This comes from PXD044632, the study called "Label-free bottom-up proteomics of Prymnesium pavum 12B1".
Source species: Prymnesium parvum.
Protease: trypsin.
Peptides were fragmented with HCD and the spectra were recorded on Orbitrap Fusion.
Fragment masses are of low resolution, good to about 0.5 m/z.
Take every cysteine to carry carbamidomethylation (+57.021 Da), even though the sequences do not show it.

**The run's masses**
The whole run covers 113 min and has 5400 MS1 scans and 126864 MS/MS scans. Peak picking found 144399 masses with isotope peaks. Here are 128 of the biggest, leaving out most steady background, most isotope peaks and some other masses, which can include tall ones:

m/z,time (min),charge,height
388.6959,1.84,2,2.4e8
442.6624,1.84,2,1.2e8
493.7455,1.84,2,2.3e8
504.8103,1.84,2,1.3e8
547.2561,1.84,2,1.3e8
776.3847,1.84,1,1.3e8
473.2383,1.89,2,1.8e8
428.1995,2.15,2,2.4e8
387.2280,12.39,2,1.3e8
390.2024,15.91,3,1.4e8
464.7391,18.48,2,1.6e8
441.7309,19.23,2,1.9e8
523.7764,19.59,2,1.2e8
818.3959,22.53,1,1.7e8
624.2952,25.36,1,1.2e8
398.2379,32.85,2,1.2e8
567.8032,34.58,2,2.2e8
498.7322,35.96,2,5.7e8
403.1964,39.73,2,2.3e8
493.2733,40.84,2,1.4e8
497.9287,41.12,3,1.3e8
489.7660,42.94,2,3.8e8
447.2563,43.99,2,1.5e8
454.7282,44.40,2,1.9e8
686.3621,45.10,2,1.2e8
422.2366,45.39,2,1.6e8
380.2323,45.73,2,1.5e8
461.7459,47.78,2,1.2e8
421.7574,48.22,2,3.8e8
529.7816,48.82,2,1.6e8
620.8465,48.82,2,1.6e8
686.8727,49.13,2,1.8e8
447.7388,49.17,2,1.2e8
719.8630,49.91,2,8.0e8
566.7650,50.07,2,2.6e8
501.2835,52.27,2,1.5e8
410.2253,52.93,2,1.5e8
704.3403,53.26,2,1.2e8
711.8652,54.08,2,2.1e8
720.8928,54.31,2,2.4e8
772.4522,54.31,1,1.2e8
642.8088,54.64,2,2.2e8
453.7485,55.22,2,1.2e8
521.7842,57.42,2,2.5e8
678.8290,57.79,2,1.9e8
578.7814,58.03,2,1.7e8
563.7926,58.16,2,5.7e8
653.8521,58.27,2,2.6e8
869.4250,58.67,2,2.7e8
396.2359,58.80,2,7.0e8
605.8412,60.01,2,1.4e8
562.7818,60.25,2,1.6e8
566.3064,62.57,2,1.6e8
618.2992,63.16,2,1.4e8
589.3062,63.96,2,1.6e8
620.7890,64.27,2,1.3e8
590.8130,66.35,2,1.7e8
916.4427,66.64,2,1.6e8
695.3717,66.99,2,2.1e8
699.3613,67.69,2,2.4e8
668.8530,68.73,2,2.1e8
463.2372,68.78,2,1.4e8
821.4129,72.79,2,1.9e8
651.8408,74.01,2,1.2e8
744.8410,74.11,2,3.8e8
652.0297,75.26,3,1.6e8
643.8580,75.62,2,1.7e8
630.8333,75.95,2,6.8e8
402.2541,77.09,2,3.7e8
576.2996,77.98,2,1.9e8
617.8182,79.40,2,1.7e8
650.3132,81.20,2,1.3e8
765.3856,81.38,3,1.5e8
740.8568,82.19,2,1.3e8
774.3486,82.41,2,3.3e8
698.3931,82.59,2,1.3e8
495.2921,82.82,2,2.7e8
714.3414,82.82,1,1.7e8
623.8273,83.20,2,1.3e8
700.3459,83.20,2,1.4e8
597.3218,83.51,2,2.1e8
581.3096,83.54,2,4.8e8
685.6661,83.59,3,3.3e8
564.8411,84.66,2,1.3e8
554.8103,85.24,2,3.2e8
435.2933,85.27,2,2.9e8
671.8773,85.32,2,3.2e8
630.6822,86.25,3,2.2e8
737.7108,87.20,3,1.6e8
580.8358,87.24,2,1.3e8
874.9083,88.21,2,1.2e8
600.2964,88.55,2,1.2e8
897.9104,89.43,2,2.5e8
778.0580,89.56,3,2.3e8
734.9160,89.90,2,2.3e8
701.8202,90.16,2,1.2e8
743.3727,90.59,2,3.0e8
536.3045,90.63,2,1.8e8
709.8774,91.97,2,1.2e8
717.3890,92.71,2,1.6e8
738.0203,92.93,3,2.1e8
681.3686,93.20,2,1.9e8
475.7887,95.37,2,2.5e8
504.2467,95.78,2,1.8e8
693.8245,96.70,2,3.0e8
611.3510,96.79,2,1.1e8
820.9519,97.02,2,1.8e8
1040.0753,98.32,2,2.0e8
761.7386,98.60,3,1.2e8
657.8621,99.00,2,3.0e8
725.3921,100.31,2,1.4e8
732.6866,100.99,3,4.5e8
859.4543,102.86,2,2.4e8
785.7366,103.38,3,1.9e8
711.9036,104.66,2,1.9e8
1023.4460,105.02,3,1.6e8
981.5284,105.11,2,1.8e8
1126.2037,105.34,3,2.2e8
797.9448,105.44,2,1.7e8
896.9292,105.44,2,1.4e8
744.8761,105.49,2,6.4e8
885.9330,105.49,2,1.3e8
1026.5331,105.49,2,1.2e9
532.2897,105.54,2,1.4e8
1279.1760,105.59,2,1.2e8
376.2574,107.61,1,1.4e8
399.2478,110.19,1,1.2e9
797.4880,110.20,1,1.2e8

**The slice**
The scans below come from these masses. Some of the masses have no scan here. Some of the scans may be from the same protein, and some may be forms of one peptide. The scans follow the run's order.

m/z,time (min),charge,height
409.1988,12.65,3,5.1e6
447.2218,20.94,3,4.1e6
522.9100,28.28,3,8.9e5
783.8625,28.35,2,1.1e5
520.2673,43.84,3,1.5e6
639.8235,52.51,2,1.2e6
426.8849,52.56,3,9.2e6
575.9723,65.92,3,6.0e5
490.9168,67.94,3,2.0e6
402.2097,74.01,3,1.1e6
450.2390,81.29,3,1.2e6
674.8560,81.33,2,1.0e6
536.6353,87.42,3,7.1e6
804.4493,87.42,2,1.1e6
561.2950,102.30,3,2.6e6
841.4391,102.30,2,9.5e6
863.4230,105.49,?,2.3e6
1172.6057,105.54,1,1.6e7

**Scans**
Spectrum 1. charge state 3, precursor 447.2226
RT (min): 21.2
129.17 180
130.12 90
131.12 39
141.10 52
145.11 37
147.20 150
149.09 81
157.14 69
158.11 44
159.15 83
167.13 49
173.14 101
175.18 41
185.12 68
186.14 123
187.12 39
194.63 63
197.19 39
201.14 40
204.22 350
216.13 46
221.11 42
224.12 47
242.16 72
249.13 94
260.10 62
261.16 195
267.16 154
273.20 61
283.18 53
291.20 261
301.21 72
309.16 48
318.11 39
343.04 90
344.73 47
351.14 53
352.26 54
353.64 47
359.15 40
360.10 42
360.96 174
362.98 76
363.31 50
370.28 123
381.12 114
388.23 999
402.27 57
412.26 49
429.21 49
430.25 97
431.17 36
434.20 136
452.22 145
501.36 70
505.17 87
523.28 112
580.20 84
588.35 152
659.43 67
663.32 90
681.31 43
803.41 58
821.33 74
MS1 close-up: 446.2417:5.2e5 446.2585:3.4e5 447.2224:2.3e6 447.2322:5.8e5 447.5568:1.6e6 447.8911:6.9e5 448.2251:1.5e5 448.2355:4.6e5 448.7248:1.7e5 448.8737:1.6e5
Proposed peptide: EHNAAGTASIPSGK (99%)
Protein: phosphoenolpyruvate carboxylase (AB1Y20_013305, A0AB34IN59)
Peaks accounted for: 147.20 = y1 +K; 204.22 = y2 +G; 291.20 = y3 +S; 388.23 = y4 +P; 501.36 = y5 +I; 588.35 = y6 +S; 659.43 = y7 +A; 267.16 = b2 +EH; 452.22 = b4 +NA; 523.28 = b5 +A; 580.20 = b6 +G; 681.31 = b7 +T; 129.17 = y1-H2O; 186.14 = y2-H2O; 273.20 = y3-H2O; 370.28 = y4-H2O; 249.13 = b2-H2O; 434.20 = b4-H2O; 505.17 = b5-H2O; 663.32 = b7-H2O; 821.33 = b9-H2O; 381.12 = b3 or y8 2+

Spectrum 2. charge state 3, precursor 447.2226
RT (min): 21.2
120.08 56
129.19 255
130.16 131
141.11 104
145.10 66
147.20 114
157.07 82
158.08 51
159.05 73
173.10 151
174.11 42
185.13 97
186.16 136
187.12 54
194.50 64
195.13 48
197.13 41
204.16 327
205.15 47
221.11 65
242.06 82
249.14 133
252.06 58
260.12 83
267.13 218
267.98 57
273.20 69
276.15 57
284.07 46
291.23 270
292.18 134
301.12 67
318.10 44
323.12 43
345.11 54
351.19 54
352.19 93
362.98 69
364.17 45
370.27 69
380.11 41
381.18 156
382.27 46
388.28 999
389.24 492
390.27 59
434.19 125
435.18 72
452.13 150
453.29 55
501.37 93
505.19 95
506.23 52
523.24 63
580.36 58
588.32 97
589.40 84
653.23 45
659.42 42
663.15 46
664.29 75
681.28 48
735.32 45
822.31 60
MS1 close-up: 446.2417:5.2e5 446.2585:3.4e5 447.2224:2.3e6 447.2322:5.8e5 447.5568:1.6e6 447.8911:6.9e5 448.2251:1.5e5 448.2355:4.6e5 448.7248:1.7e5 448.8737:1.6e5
Same precursor as scan 1 and at about the same time. The peaks in common include that scan's b7, y1, y2, y3, y4, y5, y6 and y7.
Proposed peptide: EHNAAGTASIPSGK (99%)
Protein: phosphoenolpyruvate carboxylase (AB1Y20_013305, A0AB34IN59)
Peaks accounted for: 147.20 = y1 +K; 204.16 = y2 +G; 291.23 = y3 +S; 388.28 = y4 +P; 501.37 = y5 +I; 588.32 = y6 +S; 659.42 = y7 +A; 267.13 = b2 +EH; 381.18 = b3 +N; 452.13 = b4 +A; 523.24 = b5 +A; 580.36 = b6 +G; 681.28 = b7 +T; 129.19 = y1-H2O; 186.16 = y2-H2O; 273.20 = y3-H2O; 370.27 = y4-H2O; 249.14 = b2-H2O; 434.19 = b4-H2O; 505.19 = b5-H2O; 382.27 = b3 M+1; 453.29 = b4 M+1

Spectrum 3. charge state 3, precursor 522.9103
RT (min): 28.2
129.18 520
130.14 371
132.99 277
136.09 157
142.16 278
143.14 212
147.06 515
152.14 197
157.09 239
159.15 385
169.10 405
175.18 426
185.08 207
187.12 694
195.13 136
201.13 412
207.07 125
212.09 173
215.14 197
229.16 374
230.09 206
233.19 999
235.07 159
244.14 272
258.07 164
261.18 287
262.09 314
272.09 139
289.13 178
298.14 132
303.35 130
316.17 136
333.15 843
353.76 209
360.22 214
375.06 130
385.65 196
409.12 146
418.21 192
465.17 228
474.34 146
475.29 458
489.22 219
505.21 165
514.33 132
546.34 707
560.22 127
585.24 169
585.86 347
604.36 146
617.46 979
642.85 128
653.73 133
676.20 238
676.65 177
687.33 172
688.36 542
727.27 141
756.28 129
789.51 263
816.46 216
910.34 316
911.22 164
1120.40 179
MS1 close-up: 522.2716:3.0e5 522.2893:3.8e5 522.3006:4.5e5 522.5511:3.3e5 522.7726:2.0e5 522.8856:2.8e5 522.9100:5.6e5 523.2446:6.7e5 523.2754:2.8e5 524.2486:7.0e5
Proposed peptide: M[Oxidation]IVEECTAAAGDRK (99%)
Protein: phosphoenolpyruvate carboxylase (AB1Y20_013305, A0AB34IN59)
Peaks accounted for: 147.06 = y1 +K; 303.35 = y2 +R; 152.14 = y2 2+; 418.21 = y3 +D; 475.29 = y4 +G; 546.34 = y5 +A; 617.46 = y6 +A; 688.36 = y7 +A; 789.51 = y8 +T; 604.36 = y11 2+ +EEC; 653.73 = y12 2+ +V; 261.18 = b2 +M[Oxidation]I; 360.22 = b3 +V; 489.22 = b4 +E; 129.18 = y1-H2O; 233.19 = a2

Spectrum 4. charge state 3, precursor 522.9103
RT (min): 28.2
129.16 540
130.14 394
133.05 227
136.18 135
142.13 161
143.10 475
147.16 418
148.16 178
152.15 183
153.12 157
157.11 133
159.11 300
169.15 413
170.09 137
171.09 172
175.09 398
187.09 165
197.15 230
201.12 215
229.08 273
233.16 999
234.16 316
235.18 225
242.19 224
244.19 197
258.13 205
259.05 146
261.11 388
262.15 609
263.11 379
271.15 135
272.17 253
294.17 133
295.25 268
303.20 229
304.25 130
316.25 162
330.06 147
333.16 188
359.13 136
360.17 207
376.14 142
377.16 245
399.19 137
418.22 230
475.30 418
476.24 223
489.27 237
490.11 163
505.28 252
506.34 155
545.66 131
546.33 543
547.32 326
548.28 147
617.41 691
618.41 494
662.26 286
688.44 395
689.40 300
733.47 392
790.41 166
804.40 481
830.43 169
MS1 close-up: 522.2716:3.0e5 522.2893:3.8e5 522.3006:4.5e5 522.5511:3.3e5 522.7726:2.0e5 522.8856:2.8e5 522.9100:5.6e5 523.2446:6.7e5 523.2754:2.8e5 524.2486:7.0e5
The same precursor as scan 3 and at about the same time. The peaks in common include scan 3's y1, y2, y2 2+, y3, y4, y5, y6 and y7.
Proposed peptide: M[Oxidation]IVEECTAAAGDRK (99%)
Protein: phosphoenolpyruvate carboxylase (AB1Y20_013305, A0AB34IN59)
Peaks accounted for: 147.16 = y1 +K; 303.20 = y2 +R; 152.15 = y2 2+; 418.22 = y3 +D; 475.30 = y4 +G; 546.33 = y5 +A; 617.41 = y6 +A; 688.44 = y7 +A; 261.11 = b2 +M[Oxidation]I; 360.17 = b3 +V; 489.27 = b4 +E; 129.16 = y1-H2O; 233.16 = a2

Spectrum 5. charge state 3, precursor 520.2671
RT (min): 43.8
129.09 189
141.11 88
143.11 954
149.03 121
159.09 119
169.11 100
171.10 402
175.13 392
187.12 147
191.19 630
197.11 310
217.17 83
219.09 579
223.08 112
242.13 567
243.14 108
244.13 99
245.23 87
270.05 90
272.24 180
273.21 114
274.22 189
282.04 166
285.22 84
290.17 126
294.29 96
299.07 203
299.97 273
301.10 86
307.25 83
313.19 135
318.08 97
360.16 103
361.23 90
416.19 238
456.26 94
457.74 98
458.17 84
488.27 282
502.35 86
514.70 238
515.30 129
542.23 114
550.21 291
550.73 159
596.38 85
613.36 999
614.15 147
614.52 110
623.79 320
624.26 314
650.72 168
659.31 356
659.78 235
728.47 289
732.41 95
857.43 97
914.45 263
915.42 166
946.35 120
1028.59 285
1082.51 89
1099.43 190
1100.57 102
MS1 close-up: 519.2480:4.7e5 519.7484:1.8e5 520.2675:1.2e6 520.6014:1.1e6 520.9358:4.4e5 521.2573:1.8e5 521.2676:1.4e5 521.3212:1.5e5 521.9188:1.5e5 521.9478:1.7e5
Proposed peptide: AAVAFANGEDPNKVR (99%)
Protein: Signal recognition particle SRP54 subunit M-domain domain-containing protein (AB1Y20_005042, A0AB34J5D7)
Peaks accounted for: 175.13 = y1 +R; 274.22 = y2 +V; 613.36 = y5 +PNK; 307.25 = y5 2+; 728.47 = y6 +D; 857.43 = y7 +E; 914.45 = y8 +G; 457.74 = y8 2+; 1028.59 = y9 +N; 550.21 = y10 2+ +A; 623.79 = y11 2+ +F; 659.31 = y12 2+ +A; 143.11 = b2 +AA; 242.13 = b3 +V; 313.19 = b4 +A; 946.35 = b10; 596.38 = y5-NH3; 1082.51 = y10-NH3; 285.22 = a4; 416.19 = b9 2+ or y11 3+; 915.42 = y8 M+1

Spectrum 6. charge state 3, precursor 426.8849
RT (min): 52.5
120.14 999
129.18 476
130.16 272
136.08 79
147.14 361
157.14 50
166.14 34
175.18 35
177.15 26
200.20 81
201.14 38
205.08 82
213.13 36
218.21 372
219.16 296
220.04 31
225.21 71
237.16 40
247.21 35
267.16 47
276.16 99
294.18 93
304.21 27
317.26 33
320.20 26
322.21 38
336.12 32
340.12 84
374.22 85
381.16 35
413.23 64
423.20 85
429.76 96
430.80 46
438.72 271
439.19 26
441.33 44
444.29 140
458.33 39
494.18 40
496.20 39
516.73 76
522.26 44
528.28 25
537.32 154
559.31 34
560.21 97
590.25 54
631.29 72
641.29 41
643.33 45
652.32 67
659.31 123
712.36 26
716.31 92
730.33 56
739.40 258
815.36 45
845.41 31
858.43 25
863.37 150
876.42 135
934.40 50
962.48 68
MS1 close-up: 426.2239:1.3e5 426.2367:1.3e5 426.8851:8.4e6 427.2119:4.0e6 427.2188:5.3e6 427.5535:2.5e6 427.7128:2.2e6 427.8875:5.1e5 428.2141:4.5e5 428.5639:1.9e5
Proposed peptide: VFGVHSDYGVAK (99%)
Protein: phosphoenolpyruvate carboxylase (AB1Y20_013305, A0AB34IN59)
Peaks accounted for: 147.14 = y1 +K; 218.21 = y2 +A; 317.26 = y3 +V; 374.22 = y4 +G; 537.32 = y5 +Y; 652.32 = y6 +D; 739.40 = y7 +S; 876.42 = y8 +H; 438.72 = y8 2+; 516.73 = y10 2+ +GV; 590.25 = y11 2+ +F; 247.21 = b2 +VF; 304.21 = b3 +G; 962.48 = b9; 129.18 = y1-H2O; 200.20 = y2-H2O; 858.43 = y8-H2O; 429.76 = y8-H2O 2+; 444.29 = b8-H2O 2+; 276.16 = a3; 120.14 = imm F; 136.08 = imm Y

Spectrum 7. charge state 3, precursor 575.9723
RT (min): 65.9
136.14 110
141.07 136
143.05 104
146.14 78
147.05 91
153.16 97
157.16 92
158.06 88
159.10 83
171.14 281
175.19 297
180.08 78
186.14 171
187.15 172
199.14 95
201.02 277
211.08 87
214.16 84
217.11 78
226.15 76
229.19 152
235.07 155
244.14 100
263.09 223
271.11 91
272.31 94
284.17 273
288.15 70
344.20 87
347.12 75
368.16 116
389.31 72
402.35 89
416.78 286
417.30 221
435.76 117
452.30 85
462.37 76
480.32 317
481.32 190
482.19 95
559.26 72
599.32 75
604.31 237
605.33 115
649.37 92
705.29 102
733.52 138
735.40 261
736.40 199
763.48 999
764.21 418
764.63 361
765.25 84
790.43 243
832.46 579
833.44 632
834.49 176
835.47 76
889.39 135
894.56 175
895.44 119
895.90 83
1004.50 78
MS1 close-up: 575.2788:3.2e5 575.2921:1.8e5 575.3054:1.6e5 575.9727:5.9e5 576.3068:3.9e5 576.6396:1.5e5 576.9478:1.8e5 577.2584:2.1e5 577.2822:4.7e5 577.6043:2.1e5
Proposed peptide: RPLLPADMPMSDKVR (99%)
Protein: phosphoenolpyruvate carboxylase (AB1Y20_013305, A0AB34IN59)
Peaks accounted for: 175.19 = y1 +R; 402.35 = y3 +KV; 604.31 = y5 +SD; 735.40 = y6 +M; 832.46 = y7 +P; 416.78 = y7 2+; 480.32 = b4; 763.48 = b7 +PAD; 894.56 = b8 +M; 157.16 = y1-H2O; 462.37 = b4-H2O; 226.15 = a2; 895.44 = b8 M+1

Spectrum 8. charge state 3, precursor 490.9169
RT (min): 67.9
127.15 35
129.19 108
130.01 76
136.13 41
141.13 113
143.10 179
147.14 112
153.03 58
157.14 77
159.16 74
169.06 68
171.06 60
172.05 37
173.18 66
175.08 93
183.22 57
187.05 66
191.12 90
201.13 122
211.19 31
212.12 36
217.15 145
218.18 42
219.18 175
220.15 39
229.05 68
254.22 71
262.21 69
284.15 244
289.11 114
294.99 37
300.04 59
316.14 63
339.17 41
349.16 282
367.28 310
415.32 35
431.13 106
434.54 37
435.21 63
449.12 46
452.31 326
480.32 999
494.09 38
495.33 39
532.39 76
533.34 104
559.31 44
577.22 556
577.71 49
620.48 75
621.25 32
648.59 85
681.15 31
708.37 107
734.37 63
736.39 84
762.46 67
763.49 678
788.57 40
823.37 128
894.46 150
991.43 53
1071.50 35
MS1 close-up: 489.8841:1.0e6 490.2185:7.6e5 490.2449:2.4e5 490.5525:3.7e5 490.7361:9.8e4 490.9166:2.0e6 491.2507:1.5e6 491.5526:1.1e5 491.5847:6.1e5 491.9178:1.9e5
Compared with scan 7, this peptide measures about 255.17 Da lighter. Recurring here: that scan's b7. Moved by the same mass: that scan's y3 to 147.14 (y1 here), y5 to 349.16 (y3 here), y7 to 577.22 (y5 here).
Proposed peptide: RPLLPADMPMSDK (99%)
Protein: phosphoenolpyruvate carboxylase (AB1Y20_013305, A0AB34IN59)
Peaks accounted for: 147.14 = y1 +K; 262.21 = y2 +D; 349.16 = y3 +S; 175.08 = y3 2+; 577.22 = y5 +PM; 708.37 = y6 +M; 823.37 = y7 +D; 991.43 = y9 +PA; 254.22 = b2 +RP; 367.28 = b3 +L; 648.59 = b6 +LPA; 763.49 = b7 +D; 129.19 = a1; 289.11 = y5 2+ or b5 2+; 480.32 = b4 or y4; 894.46 = y8 or b8

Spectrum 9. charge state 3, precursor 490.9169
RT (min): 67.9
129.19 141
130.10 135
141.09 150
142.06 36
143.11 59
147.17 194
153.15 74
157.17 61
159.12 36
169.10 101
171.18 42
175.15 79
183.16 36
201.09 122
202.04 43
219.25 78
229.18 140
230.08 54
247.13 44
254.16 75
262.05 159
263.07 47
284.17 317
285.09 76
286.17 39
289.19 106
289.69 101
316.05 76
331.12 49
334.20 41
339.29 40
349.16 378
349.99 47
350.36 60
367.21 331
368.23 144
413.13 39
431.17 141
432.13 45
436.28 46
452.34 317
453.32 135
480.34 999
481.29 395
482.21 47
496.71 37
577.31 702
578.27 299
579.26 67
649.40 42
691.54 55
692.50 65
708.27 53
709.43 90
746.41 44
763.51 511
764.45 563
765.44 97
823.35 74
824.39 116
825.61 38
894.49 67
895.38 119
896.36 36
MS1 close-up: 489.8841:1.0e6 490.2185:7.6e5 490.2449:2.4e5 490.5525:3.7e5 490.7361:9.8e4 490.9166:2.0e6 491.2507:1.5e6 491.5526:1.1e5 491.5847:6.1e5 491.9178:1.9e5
The same precursor as scan 8 and at about the same time. Recurring here: that scan's b3, b7, y1, y2, y3, y5, y6 and y7.
Proposed peptide: RPLLPADMPMSDK (99%)
Protein: phosphoenolpyruvate carboxylase (AB1Y20_013305, A0AB34IN59)
Peaks accounted for: 147.17 = y1 +K; 262.05 = y2 +D; 349.16 = y3 +S; 577.31 = y5 +PM; 708.27 = y6 +M; 823.35 = y7 +D; 254.16 = b2 +RP; 367.21 = b3 +L; 480.34 = b4 +L; 763.51 = b7 +PAD; 894.49 = b8 +M; 746.41 = b7-NH3; 339.29 = a3; 452.34 = a4; 129.19 = a1 or y1-H2O; 289.19 = b5 2+ or y5 2+; 481.29 = b4 M+1; 578.27 = y5 M+1

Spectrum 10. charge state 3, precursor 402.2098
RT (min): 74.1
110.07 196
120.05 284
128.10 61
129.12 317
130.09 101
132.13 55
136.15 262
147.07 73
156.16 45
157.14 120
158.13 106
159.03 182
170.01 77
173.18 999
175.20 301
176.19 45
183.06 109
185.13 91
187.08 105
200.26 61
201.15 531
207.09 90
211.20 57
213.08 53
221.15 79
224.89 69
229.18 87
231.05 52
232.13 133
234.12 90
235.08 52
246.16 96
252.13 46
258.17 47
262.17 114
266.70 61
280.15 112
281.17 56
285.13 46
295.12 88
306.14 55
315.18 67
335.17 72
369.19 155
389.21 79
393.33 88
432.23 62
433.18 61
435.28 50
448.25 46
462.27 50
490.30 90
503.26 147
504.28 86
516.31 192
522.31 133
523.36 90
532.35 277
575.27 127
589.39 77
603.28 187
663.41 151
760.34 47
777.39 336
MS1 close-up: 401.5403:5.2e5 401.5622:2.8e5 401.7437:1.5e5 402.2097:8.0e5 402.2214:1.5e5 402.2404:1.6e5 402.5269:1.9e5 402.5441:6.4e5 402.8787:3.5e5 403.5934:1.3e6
Proposed peptide: AGVSINFFHGR (99%)
Protein: phosphoenolpyruvate carboxylase (AB1Y20_013305, A0AB34IN59)
Peaks accounted for: 175.20 = y1 +R; 232.13 = y2 +G; 369.19 = y3 +H; 185.13 = y3 2+; 516.31 = y4 +F; 663.41 = y5 +F; 777.39 = y6 +N; 389.21 = y6 2+; 129.12 = b2 +AG; 315.18 = b4 +VS; 157.14 = y1-H2O; 760.34 = y6-NH3; 200.26 = a3; 110.07 = imm H; 120.05 = imm F

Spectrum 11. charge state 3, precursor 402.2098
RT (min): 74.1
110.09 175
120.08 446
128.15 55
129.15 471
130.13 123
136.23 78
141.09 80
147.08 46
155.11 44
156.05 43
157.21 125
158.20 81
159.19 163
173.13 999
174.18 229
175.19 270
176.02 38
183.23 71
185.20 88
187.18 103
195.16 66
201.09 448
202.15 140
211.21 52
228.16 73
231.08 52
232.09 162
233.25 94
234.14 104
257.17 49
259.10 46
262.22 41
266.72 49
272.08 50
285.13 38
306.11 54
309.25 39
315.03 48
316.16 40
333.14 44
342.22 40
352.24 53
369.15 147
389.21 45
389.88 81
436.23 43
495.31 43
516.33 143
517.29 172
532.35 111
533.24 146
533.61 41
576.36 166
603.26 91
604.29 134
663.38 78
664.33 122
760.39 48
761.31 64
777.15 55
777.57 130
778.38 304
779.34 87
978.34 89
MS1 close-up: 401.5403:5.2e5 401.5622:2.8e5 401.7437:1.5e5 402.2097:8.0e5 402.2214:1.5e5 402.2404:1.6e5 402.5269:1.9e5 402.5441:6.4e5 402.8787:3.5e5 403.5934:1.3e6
Same precursor as scan 10 and at about the same time. Shared peaks include that scan's y1, y2, y3, y3 2+, y4, y5, y6 and y6 2+.
Proposed peptide: AGVSINFFHGR (99%)
Protein: phosphoenolpyruvate carboxylase (AB1Y20_013305, A0AB34IN59)
Peaks accounted for: 175.19 = y1 +R; 232.09 = y2 +G; 369.15 = y3 +H; 185.20 = y3 2+; 516.33 = y4 +F; 663.38 = y5 +F; 777.57 = y6 +N; 389.21 = y6 2+; 129.15 = b2 +AG; 228.16 = b3 +V; 315.03 = b4 +S; 157.21 = y1-H2O; 352.24 = y3-NH3; 110.09 = imm H; 120.08 = imm F

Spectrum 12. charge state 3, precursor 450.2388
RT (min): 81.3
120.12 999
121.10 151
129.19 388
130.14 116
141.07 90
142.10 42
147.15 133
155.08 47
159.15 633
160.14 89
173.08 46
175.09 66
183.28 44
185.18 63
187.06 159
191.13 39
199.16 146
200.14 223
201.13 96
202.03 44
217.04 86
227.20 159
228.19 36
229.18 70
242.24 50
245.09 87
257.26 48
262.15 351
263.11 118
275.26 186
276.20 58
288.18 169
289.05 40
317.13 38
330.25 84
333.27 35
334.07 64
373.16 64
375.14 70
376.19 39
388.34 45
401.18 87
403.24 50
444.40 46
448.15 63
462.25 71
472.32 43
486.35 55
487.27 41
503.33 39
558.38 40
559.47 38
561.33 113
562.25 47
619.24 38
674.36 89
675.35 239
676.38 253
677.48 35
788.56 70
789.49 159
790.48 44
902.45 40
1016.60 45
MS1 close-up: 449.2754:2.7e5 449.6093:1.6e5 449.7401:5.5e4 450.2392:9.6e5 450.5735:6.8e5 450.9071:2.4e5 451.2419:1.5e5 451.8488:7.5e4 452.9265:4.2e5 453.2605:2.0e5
Proposed peptide: DAFNLIGDDIKK (99%)
Protein: Nucleoside phosphatase GDA1/CD39 (AB1Y20_004318, A0AB34IY45)
Peaks accounted for: 147.15 = y1 +K; 275.26 = y2 +K; 388.34 = y3 +I; 503.33 = y4 +D; 675.35 = y6 +GD; 788.56 = y7 +I; 187.06 = b2 +DA; 334.07 = b3 +F; 448.15 = b4 +N; 561.33 = b5 +L; 674.36 = b6 +I; 129.19 = y1-H2O; 257.26 = y2-H2O; 486.35 = y4-NH3; 472.32 = b9-H2O 2+; 159.15 = a2; 120.12 = imm F; 562.25 = b5 M+1

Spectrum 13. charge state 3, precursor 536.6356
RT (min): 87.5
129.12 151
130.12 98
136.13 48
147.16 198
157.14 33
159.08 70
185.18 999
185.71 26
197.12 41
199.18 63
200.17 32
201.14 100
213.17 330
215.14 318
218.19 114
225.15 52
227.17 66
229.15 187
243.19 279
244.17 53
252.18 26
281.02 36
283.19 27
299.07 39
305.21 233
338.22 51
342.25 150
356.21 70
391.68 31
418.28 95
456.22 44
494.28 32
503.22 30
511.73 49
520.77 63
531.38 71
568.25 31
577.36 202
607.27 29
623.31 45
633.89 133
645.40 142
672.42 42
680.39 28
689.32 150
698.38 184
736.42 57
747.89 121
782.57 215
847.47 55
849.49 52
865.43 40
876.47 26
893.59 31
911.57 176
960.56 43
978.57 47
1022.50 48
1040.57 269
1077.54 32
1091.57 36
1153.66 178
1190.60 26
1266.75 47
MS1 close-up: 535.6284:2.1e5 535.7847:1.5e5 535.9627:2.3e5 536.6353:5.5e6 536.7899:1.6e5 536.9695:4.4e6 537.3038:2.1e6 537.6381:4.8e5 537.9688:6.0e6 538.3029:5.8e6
Proposed peptide: IVELLEEHNLLSAK (99%)
Protein: phosphoenolpyruvate carboxylase (AB1Y20_013305, A0AB34IN59)
Peaks accounted for: 147.16 = y1 +K; 218.19 = y2 +A; 305.21 = y3 +S; 418.28 = y4 +L; 531.38 = y5 +L; 645.40 = y6 +N; 782.57 = y7 +H; 391.68 = y7 2+; 911.57 = y8 +E; 456.22 = y8 2+; 1040.57 = y9 +E; 520.77 = y9 2+; 1153.66 = y10 +L; 577.36 = y10 2+; 1266.75 = y11 +L; 633.89 = y11 2+; 698.38 = y12 2+ +E; 747.89 = y13 2+ +V; 213.17 = b2 +IV; 342.25 = b3 +E; 1077.54 = b9; 1190.60 = b10 +L; 129.12 = y1-H2O; 201.14 = y2-NH3; 689.32 = y12-H2O 2+; 185.18 = a2

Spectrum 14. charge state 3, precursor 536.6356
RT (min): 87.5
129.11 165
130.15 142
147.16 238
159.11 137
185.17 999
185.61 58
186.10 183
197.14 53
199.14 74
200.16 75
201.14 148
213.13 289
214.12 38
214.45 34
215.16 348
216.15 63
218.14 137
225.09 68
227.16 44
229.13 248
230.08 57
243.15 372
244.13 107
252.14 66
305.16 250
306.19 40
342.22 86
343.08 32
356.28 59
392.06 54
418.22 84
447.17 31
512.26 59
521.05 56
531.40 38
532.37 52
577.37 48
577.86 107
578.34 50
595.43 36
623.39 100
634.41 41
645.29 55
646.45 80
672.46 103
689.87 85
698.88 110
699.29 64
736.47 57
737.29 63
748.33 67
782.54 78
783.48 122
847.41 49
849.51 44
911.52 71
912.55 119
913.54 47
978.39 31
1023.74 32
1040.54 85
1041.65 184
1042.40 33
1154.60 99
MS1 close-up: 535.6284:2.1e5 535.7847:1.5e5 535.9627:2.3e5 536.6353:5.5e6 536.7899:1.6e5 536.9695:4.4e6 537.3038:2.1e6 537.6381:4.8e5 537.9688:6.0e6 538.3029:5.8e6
Same precursor as scan 13 and at about the same time. Recurring here: scan 13's y4, y5, y6, y7, y8, y9, y10 2+ and y12 2+.
Proposed peptide: IVELLEEHNLLSAK (99%)
Protein: phosphoenolpyruvate carboxylase (AB1Y20_013305, A0AB34IN59)
Peaks accounted for: 147.16 = y1 +K; 218.14 = y2 +A; 305.16 = y3 +S; 418.22 = y4 +L; 531.40 = y5 +L; 645.29 = y6 +N; 782.54 = y7 +H; 911.52 = y8 +E; 1040.54 = y9 +E; 577.37 = y10 2+ +L; 698.88 = y12 2+ +EL; 213.13 = b2 +IV; 342.22 = b3 +E; 129.11 = y1-H2O; 200.16 = y2-H2O; 201.14 = y2-NH3; 185.17 = a2; 689.87 = y12-NH3 2+ or y12-H2O 2+

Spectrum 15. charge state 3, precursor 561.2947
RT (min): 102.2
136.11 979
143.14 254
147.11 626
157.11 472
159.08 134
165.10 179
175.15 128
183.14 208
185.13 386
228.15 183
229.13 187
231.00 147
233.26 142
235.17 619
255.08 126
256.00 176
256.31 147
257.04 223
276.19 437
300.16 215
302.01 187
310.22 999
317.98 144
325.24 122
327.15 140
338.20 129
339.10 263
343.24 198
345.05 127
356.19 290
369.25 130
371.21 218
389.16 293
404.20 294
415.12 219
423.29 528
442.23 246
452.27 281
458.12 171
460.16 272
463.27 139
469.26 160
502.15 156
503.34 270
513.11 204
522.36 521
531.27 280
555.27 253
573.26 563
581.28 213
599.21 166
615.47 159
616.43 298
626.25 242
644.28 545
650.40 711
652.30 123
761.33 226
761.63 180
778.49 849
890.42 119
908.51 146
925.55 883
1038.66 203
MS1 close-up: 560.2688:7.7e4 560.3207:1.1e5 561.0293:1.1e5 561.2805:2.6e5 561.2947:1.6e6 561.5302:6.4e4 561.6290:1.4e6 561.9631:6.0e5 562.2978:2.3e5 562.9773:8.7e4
Proposed peptide: LADDSAALFQQVIYK (99%)
Protein: phosphoenolpyruvate carboxylase (AB1Y20_013305, A0AB34IN59)
Peaks accounted for: 147.11 = y1 +K; 310.22 = y2 +Y; 423.29 = y3 +I; 522.36 = y4 +V; 650.40 = y5 +Q; 778.49 = y6 +Q; 925.55 = y7 +F; 463.27 = y7 2+; 1038.66 = y8 +L; 185.13 = b2 +LA; 300.16 = b3 +D; 415.12 = b4 +D; 502.15 = b5 +S; 573.26 = b6 +A; 644.28 = b7 +A; 581.28 = b11 2+; 908.51 = y7-NH3; 157.11 = a2; 136.11 = imm Y

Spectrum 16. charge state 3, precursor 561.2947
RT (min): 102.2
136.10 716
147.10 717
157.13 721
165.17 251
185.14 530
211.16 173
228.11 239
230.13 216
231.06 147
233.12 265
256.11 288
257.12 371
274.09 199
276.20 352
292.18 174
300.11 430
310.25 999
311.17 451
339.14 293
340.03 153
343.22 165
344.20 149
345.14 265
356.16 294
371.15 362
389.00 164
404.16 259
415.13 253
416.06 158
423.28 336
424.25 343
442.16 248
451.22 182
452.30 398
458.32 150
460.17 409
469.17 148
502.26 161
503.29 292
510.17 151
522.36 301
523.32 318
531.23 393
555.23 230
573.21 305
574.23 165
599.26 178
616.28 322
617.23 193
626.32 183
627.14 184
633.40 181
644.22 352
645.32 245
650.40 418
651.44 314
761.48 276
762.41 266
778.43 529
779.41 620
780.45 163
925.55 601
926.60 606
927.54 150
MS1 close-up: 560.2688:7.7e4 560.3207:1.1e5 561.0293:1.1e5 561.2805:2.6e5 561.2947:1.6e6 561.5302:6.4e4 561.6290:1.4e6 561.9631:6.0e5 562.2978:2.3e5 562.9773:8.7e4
Same precursor as scan 15 and at about the same time. Shared peaks include scan 15's b7, y1, y2, y3, y4, y5, y6 and y7.
Proposed peptide: LADDSAALFQQVIYK (99%)
Protein: phosphoenolpyruvate carboxylase (AB1Y20_013305, A0AB34IN59)
Peaks accounted for: 147.10 = y1 +K; 310.25 = y2 +Y; 423.28 = y3 +I; 522.36 = y4 +V; 650.40 = y5 +Q; 778.43 = y6 +Q; 925.55 = y7 +F; 185.14 = b2 +LA; 300.11 = b3 +D; 415.13 = b4 +D; 502.26 = b5 +S; 573.21 = b6 +A; 644.22 = b7 +A; 292.18 = y2-H2O; 633.40 = y5-NH3; 626.32 = b7-H2O; 157.13 = a2; 555.23 = b6-H2O or y9 2+; 136.10 = imm Y

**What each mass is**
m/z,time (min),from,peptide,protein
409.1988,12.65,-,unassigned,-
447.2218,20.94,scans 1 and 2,EHNAAGTASIPSGK,phosphoenolpyruvate carboxylase (A0AB34IN59)
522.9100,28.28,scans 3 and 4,M[Oxidation]IVEECTAAAGDRK,phosphoenolpyruvate carboxylase (A0AB34IN59)
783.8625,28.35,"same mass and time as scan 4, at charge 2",M[Oxidation]IVEECTAAAGDRK,phosphoenolpyruvate carboxylase (A0AB34IN59)
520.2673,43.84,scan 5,AAVAFANGEDPNKVR,Signal recognition particle SRP54 subunit M-domain domain-containing protein (A0AB34J5D7)
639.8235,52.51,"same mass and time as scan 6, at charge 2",VFGVHSDYGVAK,phosphoenolpyruvate carboxylase (A0AB34IN59)
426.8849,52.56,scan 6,VFGVHSDYGVAK,phosphoenolpyruvate carboxylase (A0AB34IN59)
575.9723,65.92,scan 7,RPLLPADMPMSDKVR,phosphoenolpyruvate carboxylase (A0AB34IN59)
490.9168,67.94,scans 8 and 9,RPLLPADMPMSDK,phosphoenolpyruvate carboxylase (A0AB34IN59)
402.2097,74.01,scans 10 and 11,AGVSINFFHGR,phosphoenolpyruvate carboxylase (A0AB34IN59)
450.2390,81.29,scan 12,DAFNLIGDDIKK,Nucleoside phosphatase GDA1/CD39 (A0AB34IY45)
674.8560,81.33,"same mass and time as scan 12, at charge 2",DAFNLIGDDIKK,Nucleoside phosphatase GDA1/CD39 (A0AB34IY45)
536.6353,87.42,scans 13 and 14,IVELLEEHNLLSAK,phosphoenolpyruvate carboxylase (A0AB34IN59)
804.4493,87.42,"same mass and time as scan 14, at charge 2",IVELLEEHNLLSAK,phosphoenolpyruvate carboxylase (A0AB34IN59)
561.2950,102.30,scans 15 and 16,LADDSAALFQQVIYK,phosphoenolpyruvate carboxylase (A0AB34IN59)
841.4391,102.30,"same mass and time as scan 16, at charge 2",LADDSAALFQQVIYK,phosphoenolpyruvate carboxylase (A0AB34IN59)
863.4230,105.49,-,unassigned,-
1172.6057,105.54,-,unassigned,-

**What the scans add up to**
- Scans 1, 2, 3, 4, 6, 7, 8, 9, 10, 11, 13, 14, 15 and 16: 8 peptides of phosphoenolpyruvate carboxylase (AB1Y20_013305, A0AB34IN59). These scans cover residues 18-31, 174-187, 324-337, 344-355, 497-511, 628-638 and 717-731 of its 947 residues.